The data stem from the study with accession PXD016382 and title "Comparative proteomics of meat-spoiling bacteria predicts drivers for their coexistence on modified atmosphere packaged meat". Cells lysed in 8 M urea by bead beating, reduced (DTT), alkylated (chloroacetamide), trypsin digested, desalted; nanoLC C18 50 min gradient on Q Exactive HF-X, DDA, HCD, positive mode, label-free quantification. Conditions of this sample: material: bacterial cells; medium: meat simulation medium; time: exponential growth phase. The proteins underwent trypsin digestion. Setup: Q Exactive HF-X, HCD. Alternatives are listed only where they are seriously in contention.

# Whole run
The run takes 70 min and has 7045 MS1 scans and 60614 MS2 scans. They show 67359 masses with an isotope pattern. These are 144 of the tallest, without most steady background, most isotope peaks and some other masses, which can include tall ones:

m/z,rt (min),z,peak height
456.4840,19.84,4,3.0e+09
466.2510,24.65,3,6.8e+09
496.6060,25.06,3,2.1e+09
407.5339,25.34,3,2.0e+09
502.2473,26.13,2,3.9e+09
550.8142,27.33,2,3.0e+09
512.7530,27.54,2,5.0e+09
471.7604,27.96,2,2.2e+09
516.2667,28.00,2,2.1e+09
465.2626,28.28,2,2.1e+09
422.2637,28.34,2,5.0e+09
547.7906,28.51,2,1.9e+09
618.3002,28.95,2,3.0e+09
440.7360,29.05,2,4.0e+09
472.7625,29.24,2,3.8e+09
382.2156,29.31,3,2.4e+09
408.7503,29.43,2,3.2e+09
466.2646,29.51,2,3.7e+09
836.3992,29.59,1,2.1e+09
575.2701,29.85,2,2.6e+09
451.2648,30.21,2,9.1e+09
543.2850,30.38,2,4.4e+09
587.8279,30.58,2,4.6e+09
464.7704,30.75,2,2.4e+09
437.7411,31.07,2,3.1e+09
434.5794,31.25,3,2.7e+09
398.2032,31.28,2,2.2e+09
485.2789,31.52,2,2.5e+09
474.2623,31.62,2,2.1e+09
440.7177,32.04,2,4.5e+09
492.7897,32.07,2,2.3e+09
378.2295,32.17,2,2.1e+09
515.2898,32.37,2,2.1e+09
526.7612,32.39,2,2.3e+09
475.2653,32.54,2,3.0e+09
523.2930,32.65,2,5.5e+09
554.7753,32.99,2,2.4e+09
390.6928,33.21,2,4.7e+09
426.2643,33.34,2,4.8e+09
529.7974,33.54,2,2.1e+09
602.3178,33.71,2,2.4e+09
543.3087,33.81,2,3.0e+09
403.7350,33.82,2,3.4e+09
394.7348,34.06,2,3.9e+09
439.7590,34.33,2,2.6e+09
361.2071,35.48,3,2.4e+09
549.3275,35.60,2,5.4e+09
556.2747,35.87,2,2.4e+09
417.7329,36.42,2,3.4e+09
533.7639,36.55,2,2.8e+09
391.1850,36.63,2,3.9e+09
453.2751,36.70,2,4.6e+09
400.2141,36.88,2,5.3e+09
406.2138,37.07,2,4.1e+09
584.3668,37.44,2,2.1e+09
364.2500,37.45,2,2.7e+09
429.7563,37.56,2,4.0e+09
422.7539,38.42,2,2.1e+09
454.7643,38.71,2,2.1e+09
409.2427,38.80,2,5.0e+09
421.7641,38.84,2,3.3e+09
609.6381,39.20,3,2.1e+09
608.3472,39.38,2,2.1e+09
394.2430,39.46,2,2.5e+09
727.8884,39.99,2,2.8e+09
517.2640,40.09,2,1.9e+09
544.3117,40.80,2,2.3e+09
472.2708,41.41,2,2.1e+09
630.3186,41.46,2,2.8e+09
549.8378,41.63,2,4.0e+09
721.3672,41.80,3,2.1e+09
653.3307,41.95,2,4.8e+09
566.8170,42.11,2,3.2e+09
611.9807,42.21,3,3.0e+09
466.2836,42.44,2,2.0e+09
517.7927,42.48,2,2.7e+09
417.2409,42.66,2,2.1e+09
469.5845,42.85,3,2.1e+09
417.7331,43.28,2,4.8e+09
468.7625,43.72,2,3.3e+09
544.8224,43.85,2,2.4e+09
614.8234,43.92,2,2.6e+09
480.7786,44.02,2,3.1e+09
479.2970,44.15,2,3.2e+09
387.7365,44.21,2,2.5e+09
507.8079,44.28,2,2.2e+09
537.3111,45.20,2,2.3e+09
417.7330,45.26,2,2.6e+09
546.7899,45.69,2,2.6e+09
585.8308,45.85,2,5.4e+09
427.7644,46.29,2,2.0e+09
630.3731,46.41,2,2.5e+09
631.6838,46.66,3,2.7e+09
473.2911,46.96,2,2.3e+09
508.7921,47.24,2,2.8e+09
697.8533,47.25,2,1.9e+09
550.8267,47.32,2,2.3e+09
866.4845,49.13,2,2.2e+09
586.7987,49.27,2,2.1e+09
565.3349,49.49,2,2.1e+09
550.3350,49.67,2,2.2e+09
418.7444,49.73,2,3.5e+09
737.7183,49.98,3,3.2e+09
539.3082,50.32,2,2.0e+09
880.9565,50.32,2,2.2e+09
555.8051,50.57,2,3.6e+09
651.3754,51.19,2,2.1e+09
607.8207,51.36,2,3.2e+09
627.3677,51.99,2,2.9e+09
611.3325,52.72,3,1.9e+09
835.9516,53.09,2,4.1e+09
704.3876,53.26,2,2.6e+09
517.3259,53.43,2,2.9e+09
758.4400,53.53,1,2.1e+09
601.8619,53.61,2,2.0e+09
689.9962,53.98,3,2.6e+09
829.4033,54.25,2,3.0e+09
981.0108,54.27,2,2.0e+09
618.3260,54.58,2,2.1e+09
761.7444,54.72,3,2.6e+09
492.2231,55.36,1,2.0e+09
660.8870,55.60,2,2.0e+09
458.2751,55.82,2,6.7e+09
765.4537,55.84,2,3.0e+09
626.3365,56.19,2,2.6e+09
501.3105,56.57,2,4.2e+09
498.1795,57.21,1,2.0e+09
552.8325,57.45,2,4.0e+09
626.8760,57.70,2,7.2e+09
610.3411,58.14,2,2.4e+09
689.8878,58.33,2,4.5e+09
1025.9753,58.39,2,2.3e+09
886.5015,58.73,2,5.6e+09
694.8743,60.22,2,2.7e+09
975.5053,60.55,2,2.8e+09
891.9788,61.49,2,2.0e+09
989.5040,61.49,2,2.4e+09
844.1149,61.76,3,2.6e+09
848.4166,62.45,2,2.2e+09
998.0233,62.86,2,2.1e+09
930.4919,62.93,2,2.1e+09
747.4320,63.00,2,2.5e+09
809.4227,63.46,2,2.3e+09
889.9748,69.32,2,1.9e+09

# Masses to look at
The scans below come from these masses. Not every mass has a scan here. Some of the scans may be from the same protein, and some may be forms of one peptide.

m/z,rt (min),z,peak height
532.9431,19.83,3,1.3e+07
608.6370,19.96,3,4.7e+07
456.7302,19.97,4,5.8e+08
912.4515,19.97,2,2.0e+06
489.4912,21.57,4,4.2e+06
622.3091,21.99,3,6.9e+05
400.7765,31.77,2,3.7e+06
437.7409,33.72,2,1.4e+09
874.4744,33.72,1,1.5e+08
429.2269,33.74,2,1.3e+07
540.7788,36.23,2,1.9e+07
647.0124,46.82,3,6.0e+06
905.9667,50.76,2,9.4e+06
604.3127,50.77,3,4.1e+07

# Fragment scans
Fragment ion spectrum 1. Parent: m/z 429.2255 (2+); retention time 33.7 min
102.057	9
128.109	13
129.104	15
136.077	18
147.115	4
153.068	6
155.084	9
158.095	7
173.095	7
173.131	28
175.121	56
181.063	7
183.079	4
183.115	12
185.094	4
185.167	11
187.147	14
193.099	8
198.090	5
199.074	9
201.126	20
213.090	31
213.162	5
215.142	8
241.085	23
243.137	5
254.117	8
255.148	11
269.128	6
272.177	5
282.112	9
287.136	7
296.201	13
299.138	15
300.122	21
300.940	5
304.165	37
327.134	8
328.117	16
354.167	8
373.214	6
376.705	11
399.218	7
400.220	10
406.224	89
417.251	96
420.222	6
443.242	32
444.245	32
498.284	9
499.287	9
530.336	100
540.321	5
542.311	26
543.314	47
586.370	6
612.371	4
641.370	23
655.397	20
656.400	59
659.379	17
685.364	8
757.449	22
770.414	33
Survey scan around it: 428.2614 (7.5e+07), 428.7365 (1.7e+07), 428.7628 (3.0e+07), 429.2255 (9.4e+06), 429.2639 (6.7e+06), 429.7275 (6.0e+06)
Best match: N[Ammonia-loss]TELLER
Match confidence: moderate
Fragment annotation: y1 at 175.121, y2 at 304.165, y3 at 417.251, y4 at 530.336, y5 at 659.379, b2 at 199.074, b3 at 328.117, y1-NH3 at 158.095, y2-NH3 at 287.136, y3-NH3 at 400.220, y5-H2O at 641.370, b2-H2O at 181.063, a3 at 300.122, p-H2O^2 at 420.222, E immonium at 102.057

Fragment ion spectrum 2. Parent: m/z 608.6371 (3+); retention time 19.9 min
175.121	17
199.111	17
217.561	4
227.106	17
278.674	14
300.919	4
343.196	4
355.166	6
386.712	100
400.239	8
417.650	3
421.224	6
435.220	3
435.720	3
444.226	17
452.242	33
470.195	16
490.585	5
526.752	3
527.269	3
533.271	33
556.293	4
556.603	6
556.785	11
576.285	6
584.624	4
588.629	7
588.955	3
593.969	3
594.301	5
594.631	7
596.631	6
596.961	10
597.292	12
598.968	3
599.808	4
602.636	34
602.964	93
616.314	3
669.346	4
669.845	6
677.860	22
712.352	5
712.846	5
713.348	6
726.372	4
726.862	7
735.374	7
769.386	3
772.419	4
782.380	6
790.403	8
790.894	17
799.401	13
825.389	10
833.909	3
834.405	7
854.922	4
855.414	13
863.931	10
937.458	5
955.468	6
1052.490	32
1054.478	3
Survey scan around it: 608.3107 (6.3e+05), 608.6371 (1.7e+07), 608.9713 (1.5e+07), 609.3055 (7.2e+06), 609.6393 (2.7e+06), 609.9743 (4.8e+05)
Best match: PEQNSRPQN[Deamidated]SERPQR
Match confidence: very strong
Fragment annotation: y1 at 175.121, y3 at 400.239, y4^2 at 278.674, y5^2 at 343.196, y6 at 772.419, y6^2 at 386.712, y7^2 at 444.226, y9^2 at 556.785, y12^2 at 735.374, y12^3 at 490.585, y13^2 at 799.401, y13^3 at 533.271, y14^2 at 863.931, y14^3 at 576.285, b2 at 227.106, b3 at 355.166, b6 at 712.352, b8 at 937.458, b9 at 1052.490, b9^2 at 526.752, b12^2 at 712.846, b14^2 at 825.389, y7-H2O^2 at 435.220, y11-H2O^2 at 669.346, y11-NH3^2 at 669.845, y12-H2O^2 at 726.372, y12-NH3^2 at 726.862, y13-H2O^2 at 790.403, y13-NH3^2 at 790.894, y14-H2O^2 at 854.922, y14-NH3^2 at 855.414, a2 at 199.111, p-H2O^3 at 602.636, p-NH3^3 at 602.964, b12^2 M+1 at 713.348

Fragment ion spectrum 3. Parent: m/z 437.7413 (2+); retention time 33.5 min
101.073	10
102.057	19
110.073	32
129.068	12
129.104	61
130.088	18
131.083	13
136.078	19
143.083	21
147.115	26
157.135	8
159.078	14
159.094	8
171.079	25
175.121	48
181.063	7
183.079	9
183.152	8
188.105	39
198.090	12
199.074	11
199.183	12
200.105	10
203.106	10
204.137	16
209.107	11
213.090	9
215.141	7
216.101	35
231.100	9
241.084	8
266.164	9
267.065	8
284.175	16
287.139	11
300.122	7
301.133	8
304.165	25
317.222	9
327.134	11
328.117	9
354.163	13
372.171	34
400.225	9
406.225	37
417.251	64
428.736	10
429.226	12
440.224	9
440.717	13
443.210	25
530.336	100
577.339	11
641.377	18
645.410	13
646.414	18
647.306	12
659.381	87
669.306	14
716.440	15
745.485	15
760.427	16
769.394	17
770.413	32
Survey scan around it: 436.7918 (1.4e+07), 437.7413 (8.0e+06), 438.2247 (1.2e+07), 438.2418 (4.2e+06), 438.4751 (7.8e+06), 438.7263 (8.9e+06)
Best match: NTELLER
Match confidence: very strong
Fragment annotation: y1 at 175.121, y2 at 304.165, y3 at 417.251, y4 at 530.336, y5 at 659.381, y6 at 760.427, b2 at 216.101, y2-NH3 at 287.139, y3-NH3 at 400.225, b2-H2O at 198.090, b2-NH3 at 199.074, b3-H2O at 327.134, b3-NH3 at 328.117, b4-H2O at 440.224, a2 at 188.105, p-H2O^2 at 428.736, p-NH3^2 at 429.226, E immonium at 102.057

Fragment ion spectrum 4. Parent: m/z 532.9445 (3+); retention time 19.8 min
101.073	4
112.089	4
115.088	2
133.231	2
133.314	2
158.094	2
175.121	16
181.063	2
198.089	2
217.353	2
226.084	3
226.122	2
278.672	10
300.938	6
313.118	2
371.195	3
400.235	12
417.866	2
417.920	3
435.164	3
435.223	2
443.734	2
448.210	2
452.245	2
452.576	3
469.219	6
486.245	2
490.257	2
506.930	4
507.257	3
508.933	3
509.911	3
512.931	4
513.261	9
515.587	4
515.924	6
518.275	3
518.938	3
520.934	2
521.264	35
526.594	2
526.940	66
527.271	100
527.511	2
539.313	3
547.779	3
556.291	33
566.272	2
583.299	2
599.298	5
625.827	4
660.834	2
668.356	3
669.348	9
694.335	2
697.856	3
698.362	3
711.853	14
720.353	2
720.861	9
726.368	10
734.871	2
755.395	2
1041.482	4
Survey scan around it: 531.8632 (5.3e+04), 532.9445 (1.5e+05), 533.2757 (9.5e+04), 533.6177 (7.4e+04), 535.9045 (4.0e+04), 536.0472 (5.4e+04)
Against scan 2, this peptide measures about 227.08 Da lighter. The peaks in common include scan 2's y1, y3 and y4^2. Moved by the same mass, divided by the ion's charge: scan 2's b12^2 to 599.298 (b10^2 here), b14^2 to 711.853 (b12^2 here).
Best match: QNSRPQNSERPQR
Match confidence: very strong
Fragment annotation: y1 at 175.121, y3 at 400.235, y4^2 at 278.672, y7^2 at 443.734, y9^2 at 556.291, y11^3 at 452.245, y12^2 at 734.871, y12^3 at 490.257, b4 at 486.245, b5 at 583.299, b9 at 1041.482, b10^2 at 599.298, b12^2 at 711.853, y1-NH3 at 158.094, y4-NH3 at 539.313, y5-NH3 at 668.356, y6-NH3 at 755.395, y7-NH3^2 at 435.223, y9-NH3^2 at 547.779, y10-NH3^2 at 625.827, y11-NH3^2 at 669.348, y12-NH3^2 at 726.368, b2-NH3 at 226.084, b3-NH3 at 313.118, b4-NH3 at 469.219, b5-NH3 at 566.272, b6-NH3 at 694.335, b8-NH3^2 at 448.210, a1 at 101.073, p-H2O^3 at 526.940, p-NH3^3 at 527.271, int PQ at 226.122, R-NH3 immonium at 112.089, y11^3 M+1 at 452.576

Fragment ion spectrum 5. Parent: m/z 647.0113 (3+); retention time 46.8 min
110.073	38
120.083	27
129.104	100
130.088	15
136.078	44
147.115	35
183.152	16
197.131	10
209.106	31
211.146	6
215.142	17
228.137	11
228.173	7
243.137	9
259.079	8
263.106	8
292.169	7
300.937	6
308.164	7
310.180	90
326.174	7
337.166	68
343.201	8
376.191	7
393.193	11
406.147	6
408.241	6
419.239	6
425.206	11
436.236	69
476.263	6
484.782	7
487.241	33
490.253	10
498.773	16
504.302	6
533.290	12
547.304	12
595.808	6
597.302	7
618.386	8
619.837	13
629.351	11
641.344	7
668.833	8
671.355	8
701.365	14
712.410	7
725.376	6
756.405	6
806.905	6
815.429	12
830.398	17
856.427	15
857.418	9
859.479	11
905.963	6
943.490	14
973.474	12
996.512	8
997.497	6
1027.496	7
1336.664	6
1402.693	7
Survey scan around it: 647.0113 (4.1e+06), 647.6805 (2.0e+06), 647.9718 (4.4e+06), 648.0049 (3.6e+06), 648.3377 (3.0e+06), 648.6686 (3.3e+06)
Best match: KVDFIAANHIEYIDYK
Match confidence: very strong
Fragment annotation: y1 at 147.115, y2 at 310.180, y3 at 425.206, y6 at 830.398, y7 at 943.490, y11 at 1336.664, y11^2 at 668.833, y12^2 at 725.376, y14^2 at 856.427, y15^2 at 905.963, b2 at 228.173, b3 at 343.201, b8 at 859.479, b9^2 at 498.773, b11^2 at 619.837, b12^2 at 701.365, b14^2 at 815.429, y1-H2O at 129.104, y1-NH3 at 130.088, y2-H2O at 292.169, b2-NH3 at 211.146, b3-NH3 at 326.174, b9-NH3^2 at 490.253, b14-NH3^2 at 806.905, p-NH3^3 at 641.344, int IE-CO at 215.142, int IE at 243.137, int DF at 263.106, int DFI at 376.191, int ANHI at 436.236, H immonium at 110.073, F immonium at 120.083, Y immonium at 136.078

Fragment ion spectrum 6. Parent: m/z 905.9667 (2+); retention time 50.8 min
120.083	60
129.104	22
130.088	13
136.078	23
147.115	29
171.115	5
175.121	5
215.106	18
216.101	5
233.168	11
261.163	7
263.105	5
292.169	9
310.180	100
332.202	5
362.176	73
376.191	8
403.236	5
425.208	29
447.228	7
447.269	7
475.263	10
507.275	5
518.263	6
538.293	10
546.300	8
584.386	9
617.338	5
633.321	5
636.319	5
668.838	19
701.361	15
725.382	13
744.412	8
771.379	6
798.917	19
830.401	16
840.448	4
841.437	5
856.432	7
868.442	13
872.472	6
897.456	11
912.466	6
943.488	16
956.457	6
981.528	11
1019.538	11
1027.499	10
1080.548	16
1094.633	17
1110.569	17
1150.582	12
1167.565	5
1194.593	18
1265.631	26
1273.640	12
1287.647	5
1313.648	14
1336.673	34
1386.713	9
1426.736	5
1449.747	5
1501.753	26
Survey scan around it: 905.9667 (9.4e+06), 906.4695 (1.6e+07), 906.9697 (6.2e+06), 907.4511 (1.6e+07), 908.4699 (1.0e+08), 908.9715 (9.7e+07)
Relative to scan 5, this peptide measures about 128.09 Da lighter. The peaks in common include that scan's y2, y3, y6, y7, y11, y11^2, y12^2 and y14^2. Moved by the same mass: scan 5's b3 to 215.106 (b2 here).
Best match: VDFIAANHIEYIDYK
Match confidence: very strong
Fragment annotation: y1 at 147.115, y2 at 310.180, y3 at 425.208, y4 at 538.293, y5 at 701.361, y6 at 830.401, y7 at 943.488, y8 at 1080.548, y9 at 1194.593, y10 at 1265.631, y10^2 at 633.321, y11 at 1336.673, y11^2 at 668.838, y12 at 1449.747, y12^2 at 725.382, y13^2 at 798.917, y14^2 at 856.432, b2 at 215.106, b3 at 362.176, b4 at 475.263, b5 at 546.300, b6 at 617.338, b8 at 868.442, b9 at 981.528, b10 at 1110.569, b11 at 1273.640, b12 at 1386.713, b13 at 1501.753, y1-H2O at 129.104, y1-NH3 at 130.088, y2-H2O at 292.169, a4 at 447.269, a8 at 840.448, p-NH3^2 at 897.456, int FI-CO at 233.168, int FI at 261.163, int DF at 263.105, int FIA at 332.202, int DFI at 376.191, int FIAA at 403.236, int DFIA at 447.228, F immonium at 120.083, Y immonium at 136.078

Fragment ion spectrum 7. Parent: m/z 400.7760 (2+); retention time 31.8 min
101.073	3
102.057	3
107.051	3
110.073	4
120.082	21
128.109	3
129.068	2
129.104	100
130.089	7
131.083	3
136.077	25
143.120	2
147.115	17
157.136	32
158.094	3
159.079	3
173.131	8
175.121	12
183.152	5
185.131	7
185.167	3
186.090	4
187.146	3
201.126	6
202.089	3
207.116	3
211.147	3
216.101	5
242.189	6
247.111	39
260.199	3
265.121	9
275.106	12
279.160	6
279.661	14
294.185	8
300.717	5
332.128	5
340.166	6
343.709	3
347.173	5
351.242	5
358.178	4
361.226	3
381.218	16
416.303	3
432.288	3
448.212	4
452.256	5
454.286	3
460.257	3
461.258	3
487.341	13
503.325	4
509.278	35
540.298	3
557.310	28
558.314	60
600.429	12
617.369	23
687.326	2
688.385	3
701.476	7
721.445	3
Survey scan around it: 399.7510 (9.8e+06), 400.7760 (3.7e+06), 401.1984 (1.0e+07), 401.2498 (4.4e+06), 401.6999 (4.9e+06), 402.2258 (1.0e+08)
Best match: VTIAIKR
Match confidence: strong
Fragment annotation: y1 at 175.121, y3 at 416.303, y4 at 487.341, y5 at 600.429, y5^2 at 300.717, y6 at 701.476, y6^2 at 351.242, b2 at 201.126, y1-NH3 at 158.094, a2 at 173.131

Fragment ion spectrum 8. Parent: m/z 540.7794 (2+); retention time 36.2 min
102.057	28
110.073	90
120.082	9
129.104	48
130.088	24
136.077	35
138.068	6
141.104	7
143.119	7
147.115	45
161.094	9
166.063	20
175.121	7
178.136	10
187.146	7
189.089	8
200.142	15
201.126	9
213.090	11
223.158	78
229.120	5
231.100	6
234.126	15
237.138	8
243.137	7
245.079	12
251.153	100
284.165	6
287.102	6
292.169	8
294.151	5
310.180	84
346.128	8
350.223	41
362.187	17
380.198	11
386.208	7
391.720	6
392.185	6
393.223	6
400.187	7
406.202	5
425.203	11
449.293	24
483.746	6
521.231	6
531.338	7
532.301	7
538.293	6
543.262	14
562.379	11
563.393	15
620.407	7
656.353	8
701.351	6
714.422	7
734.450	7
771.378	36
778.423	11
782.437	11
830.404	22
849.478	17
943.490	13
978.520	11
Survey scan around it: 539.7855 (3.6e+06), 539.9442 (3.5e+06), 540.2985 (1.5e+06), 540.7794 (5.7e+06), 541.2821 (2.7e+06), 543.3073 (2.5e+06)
Relative to scan 6, the neutral mass is about 730.37 Da lighter. The peaks in common include that scan's y1, y2, y4, y6 and y7. Moved by the same mass: scan 6's b9 to 251.153 (b2 here), b10 to 380.198 (b3 here), b11 to 543.262 (b4 here), b12 to 656.353 (b5 here), b13 to 771.378 (b6 here).
Best match: HIEYIDYK
Match confidence: very strong
Fragment annotation: y1 at 147.115, y2 at 310.180, y4 at 538.293, y6 at 830.404, y7 at 943.490, b2 at 251.153, b3 at 380.198, b4 at 543.262, b5 at 656.353, b6 at 771.378, y1-H2O at 129.104, y1-NH3 at 130.088, y2-H2O at 292.169, b3-H2O at 362.187, a2 at 223.158, int ID-CO at 201.126, int ID at 229.120, int IE at 243.137, int YID at 392.185, int IEY at 406.202, int EYID at 521.231, E immonium at 102.057, H immonium at 110.073, Y immonium at 136.077

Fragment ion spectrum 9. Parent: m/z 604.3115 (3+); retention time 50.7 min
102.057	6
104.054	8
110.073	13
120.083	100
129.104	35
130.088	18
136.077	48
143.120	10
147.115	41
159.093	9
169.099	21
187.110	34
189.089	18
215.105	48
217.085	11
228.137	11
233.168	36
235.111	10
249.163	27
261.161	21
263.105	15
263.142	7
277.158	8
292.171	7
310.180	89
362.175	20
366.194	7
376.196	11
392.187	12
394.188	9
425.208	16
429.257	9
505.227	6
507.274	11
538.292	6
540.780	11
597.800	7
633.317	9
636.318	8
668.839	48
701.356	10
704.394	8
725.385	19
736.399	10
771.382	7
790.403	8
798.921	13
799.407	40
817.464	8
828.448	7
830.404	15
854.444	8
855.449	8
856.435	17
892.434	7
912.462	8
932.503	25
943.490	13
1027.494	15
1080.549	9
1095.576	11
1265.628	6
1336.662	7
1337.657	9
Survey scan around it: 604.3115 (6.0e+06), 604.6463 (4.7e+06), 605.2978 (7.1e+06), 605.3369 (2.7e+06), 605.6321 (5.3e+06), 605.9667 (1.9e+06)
The same neutral mass as scan 6, at another charge and at about the same time. The peaks in common include scan 6's y8, y10, y10^2, y11, y11^2, y12^2, y13^2 and y14^2.
Best match: VDFIAANHIEYIDYK
Match confidence: very strong
Fragment annotation: y1 at 147.115, y2 at 310.180, y3 at 425.208, y4 at 538.292, y5 at 701.356, y6 at 830.404, y7 at 943.490, y8 at 1080.549, y8^2 at 540.780, y9^2 at 597.800, y10 at 1265.628, y10^2 at 633.317, y11 at 1336.662, y11^2 at 668.839, y12^2 at 725.385, y13^2 at 798.921, y14^2 at 856.435, b2 at 215.105, b3 at 362.175, y1-H2O at 129.104, y1-NH3 at 130.088, y2-H2O at 292.171, y13-NH3^2 at 790.403, a2 at 187.110, int FI-CO at 233.168, int DF-CO at 235.111, int YI-CO at 249.163, int FI at 261.161, int DF at 263.105, int YI at 277.158, int YID at 392.187, int AANH at 394.188, E immonium at 102.057, H immonium at 110.073, F immonium at 120.083, Y immonium at 136.077, y11 M+1 at 1337.657

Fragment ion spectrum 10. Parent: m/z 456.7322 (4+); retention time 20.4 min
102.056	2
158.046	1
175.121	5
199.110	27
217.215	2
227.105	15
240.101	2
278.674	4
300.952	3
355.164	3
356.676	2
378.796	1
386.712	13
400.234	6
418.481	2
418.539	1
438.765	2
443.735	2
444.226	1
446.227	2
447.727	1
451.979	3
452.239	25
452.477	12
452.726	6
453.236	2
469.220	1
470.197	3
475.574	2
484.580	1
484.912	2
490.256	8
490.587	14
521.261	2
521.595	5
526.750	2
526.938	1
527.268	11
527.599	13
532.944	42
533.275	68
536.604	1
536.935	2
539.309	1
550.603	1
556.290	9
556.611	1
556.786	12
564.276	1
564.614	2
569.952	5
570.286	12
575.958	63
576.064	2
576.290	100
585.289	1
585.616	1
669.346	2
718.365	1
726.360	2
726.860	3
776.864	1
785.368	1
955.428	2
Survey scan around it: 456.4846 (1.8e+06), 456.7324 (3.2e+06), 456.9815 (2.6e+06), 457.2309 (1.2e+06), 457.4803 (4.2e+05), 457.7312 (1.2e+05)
Same neutral mass as scan 2, in a different charge state and at about the same time. The peaks in common include scan 2's y3, y4^2, y6^2, y7^2, y9^2, y12^3, y13^3 and y14^3.
Best match: PEQNSRPQN[Deamidated]SERPQR
Match confidence: weak
Not ruled out: PEQN[Deamidated]SRPQNSERPQR - very weak; PEQNSRPQNSERPQR with an M+1 precursor - very weak; PEQNSRPQ[Deamidated]NSERPQR - very weak
Fragment annotation, taking the likeliest candidate: y1 at 175.121, y3 at 400.234, y4^2 at 278.674, y6^2 at 386.712, y7^2 at 444.226, y9^2 at 556.786, y12^3 at 490.587, y13^3 at 533.275, y14^3 at 576.290, b2 at 227.105, b3 at 355.164, b6^2 at 356.676, b9^2 at 526.750, b14^3 at 550.603, y4-NH3 at 539.309, y11-H2O^2 at 669.346, y12-H2O^2 at 726.360, y12-NH3^2 at 726.860, a2 at 199.110, p-NH3^4 at 452.477, E immonium at 102.056, p-NH3^4 M+1 at 452.726

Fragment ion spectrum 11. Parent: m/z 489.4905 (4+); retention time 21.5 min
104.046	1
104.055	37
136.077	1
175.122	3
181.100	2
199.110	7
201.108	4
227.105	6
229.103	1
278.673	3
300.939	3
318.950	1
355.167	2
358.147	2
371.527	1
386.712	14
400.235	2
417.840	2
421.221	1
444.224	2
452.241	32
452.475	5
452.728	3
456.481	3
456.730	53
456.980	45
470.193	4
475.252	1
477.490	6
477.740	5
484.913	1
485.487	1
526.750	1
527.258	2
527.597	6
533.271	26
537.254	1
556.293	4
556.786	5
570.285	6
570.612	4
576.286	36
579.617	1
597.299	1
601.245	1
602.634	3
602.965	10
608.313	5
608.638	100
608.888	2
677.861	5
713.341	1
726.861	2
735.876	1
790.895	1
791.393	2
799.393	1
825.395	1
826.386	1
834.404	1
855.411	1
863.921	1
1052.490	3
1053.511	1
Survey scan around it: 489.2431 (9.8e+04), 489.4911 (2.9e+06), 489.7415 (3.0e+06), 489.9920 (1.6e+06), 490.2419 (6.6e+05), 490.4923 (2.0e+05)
Against scan 2, this peptide measures about 131.04 Da heavier. The peaks in common include that scan's y1, y3, y4^2, y6^2, y13^3, y14^2 and y14^3. Moved by the same mass: scan 2's b2 to 358.147 (b3 here).
Best match: MPEQN[Deamidated]SRPQNSERPQR
Match confidence: weak
Not ruled out: MPEQNSRPQN[Deamidated]SERPQR - weak; MPEQ[Deamidated]NSRPQNSERPQR - very weak
The site of the modification is ambiguous.
Fragment annotation, taking the likeliest candidate: y1 at 175.122, y3 at 400.235, y4^2 at 278.673, y6^2 at 386.712, y9^2 at 556.293, y11^2 at 677.861, y11^3 at 452.241, y13^3 at 533.271, y14^2 at 863.921, y14^3 at 576.286, y15^3 at 608.638, y15^4 at 456.730, b2 at 229.103, b3 at 358.147, y12-NH3^2 at 726.861, y13-NH3^2 at 790.895, y14-NH3^2 at 855.411, a2 at 201.108, int PE-CO at 199.110, int PE at 227.105, int PEQ at 355.167, int PEQN[Deamidated] at 470.193, M immonium at 104.055, y15^4 M+1 at 456.980, y13-NH3^2 M+1 at 791.393

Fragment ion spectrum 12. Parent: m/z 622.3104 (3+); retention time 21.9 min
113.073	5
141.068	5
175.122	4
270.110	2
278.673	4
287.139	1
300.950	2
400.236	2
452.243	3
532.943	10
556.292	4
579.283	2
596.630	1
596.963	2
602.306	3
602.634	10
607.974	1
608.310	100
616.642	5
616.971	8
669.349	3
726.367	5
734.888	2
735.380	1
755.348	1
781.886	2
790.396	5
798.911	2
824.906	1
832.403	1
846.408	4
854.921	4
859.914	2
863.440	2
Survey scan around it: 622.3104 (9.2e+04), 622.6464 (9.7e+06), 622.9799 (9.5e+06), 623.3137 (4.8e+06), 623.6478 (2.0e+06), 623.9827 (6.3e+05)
Compared with scan 2, the neutral mass is about 41.02 Da heavier. Recurring here: scan 2's y1, y3 and y4^2.
Best match: [Acetyl]-PEQNSRPQNSERPQR
Match confidence: strong
Fragment annotation: y1 at 175.122, y3 at 400.236, y4^2 at 278.673, y9^2 at 556.292, y12^2 at 734.888, y13^2 at 798.911, y13^3 at 532.943, y14^2 at 863.440, b13^2 at 781.886, y11-NH3^2 at 669.349, y12-NH3^2 at 726.367, y13-NH3^2 at 790.396, y14-NH3^2 at 854.921, p-NH3^3 at 616.642, p-NH3^3 M+1 at 616.971

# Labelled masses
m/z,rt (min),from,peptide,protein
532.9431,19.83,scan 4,QNSRPQNSERPQR,rpsR
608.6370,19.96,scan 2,PEQNSRPQN[Deamidated]SERPQR,rpsR
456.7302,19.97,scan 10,PEQNSRPQN[Deamidated]SERPQR (modification uncertain),rpsR
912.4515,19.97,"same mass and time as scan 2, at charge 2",PEQNSRPQN[Deamidated]SERPQR,rpsR
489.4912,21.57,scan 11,MPEQN[Deamidated]SRPQNSERPQR (site uncertain),rpsR
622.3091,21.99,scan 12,[Acetyl]-PEQNSRPQNSERPQR,rpsR
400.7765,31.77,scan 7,VTIAIKR,rpsR
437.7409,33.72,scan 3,NTELLER,rpsR
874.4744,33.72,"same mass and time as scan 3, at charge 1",NTELLER,rpsR
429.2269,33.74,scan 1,N[Ammonia-loss]TELLER (uncertain),"rpsR, if the peptide is right"
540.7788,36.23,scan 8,HIEYIDYK,rpsR
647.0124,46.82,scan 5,KVDFIAANHIEYIDYK,rpsR
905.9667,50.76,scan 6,VDFIAANHIEYIDYK,rpsR
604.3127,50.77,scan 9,VDFIAANHIEYIDYK,rpsR

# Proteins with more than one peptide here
- Scans 2, 3, 4, 5, 6, 7, 8, 9, 10, 11 and 12: 8 peptides of Small ribosomal subunit protein bS18 (rpsR, A0A9Q3STW5). These scans cover residues 1-16, 29-51 and 75-81 of its 94 residues. Scan 1 may belong here too.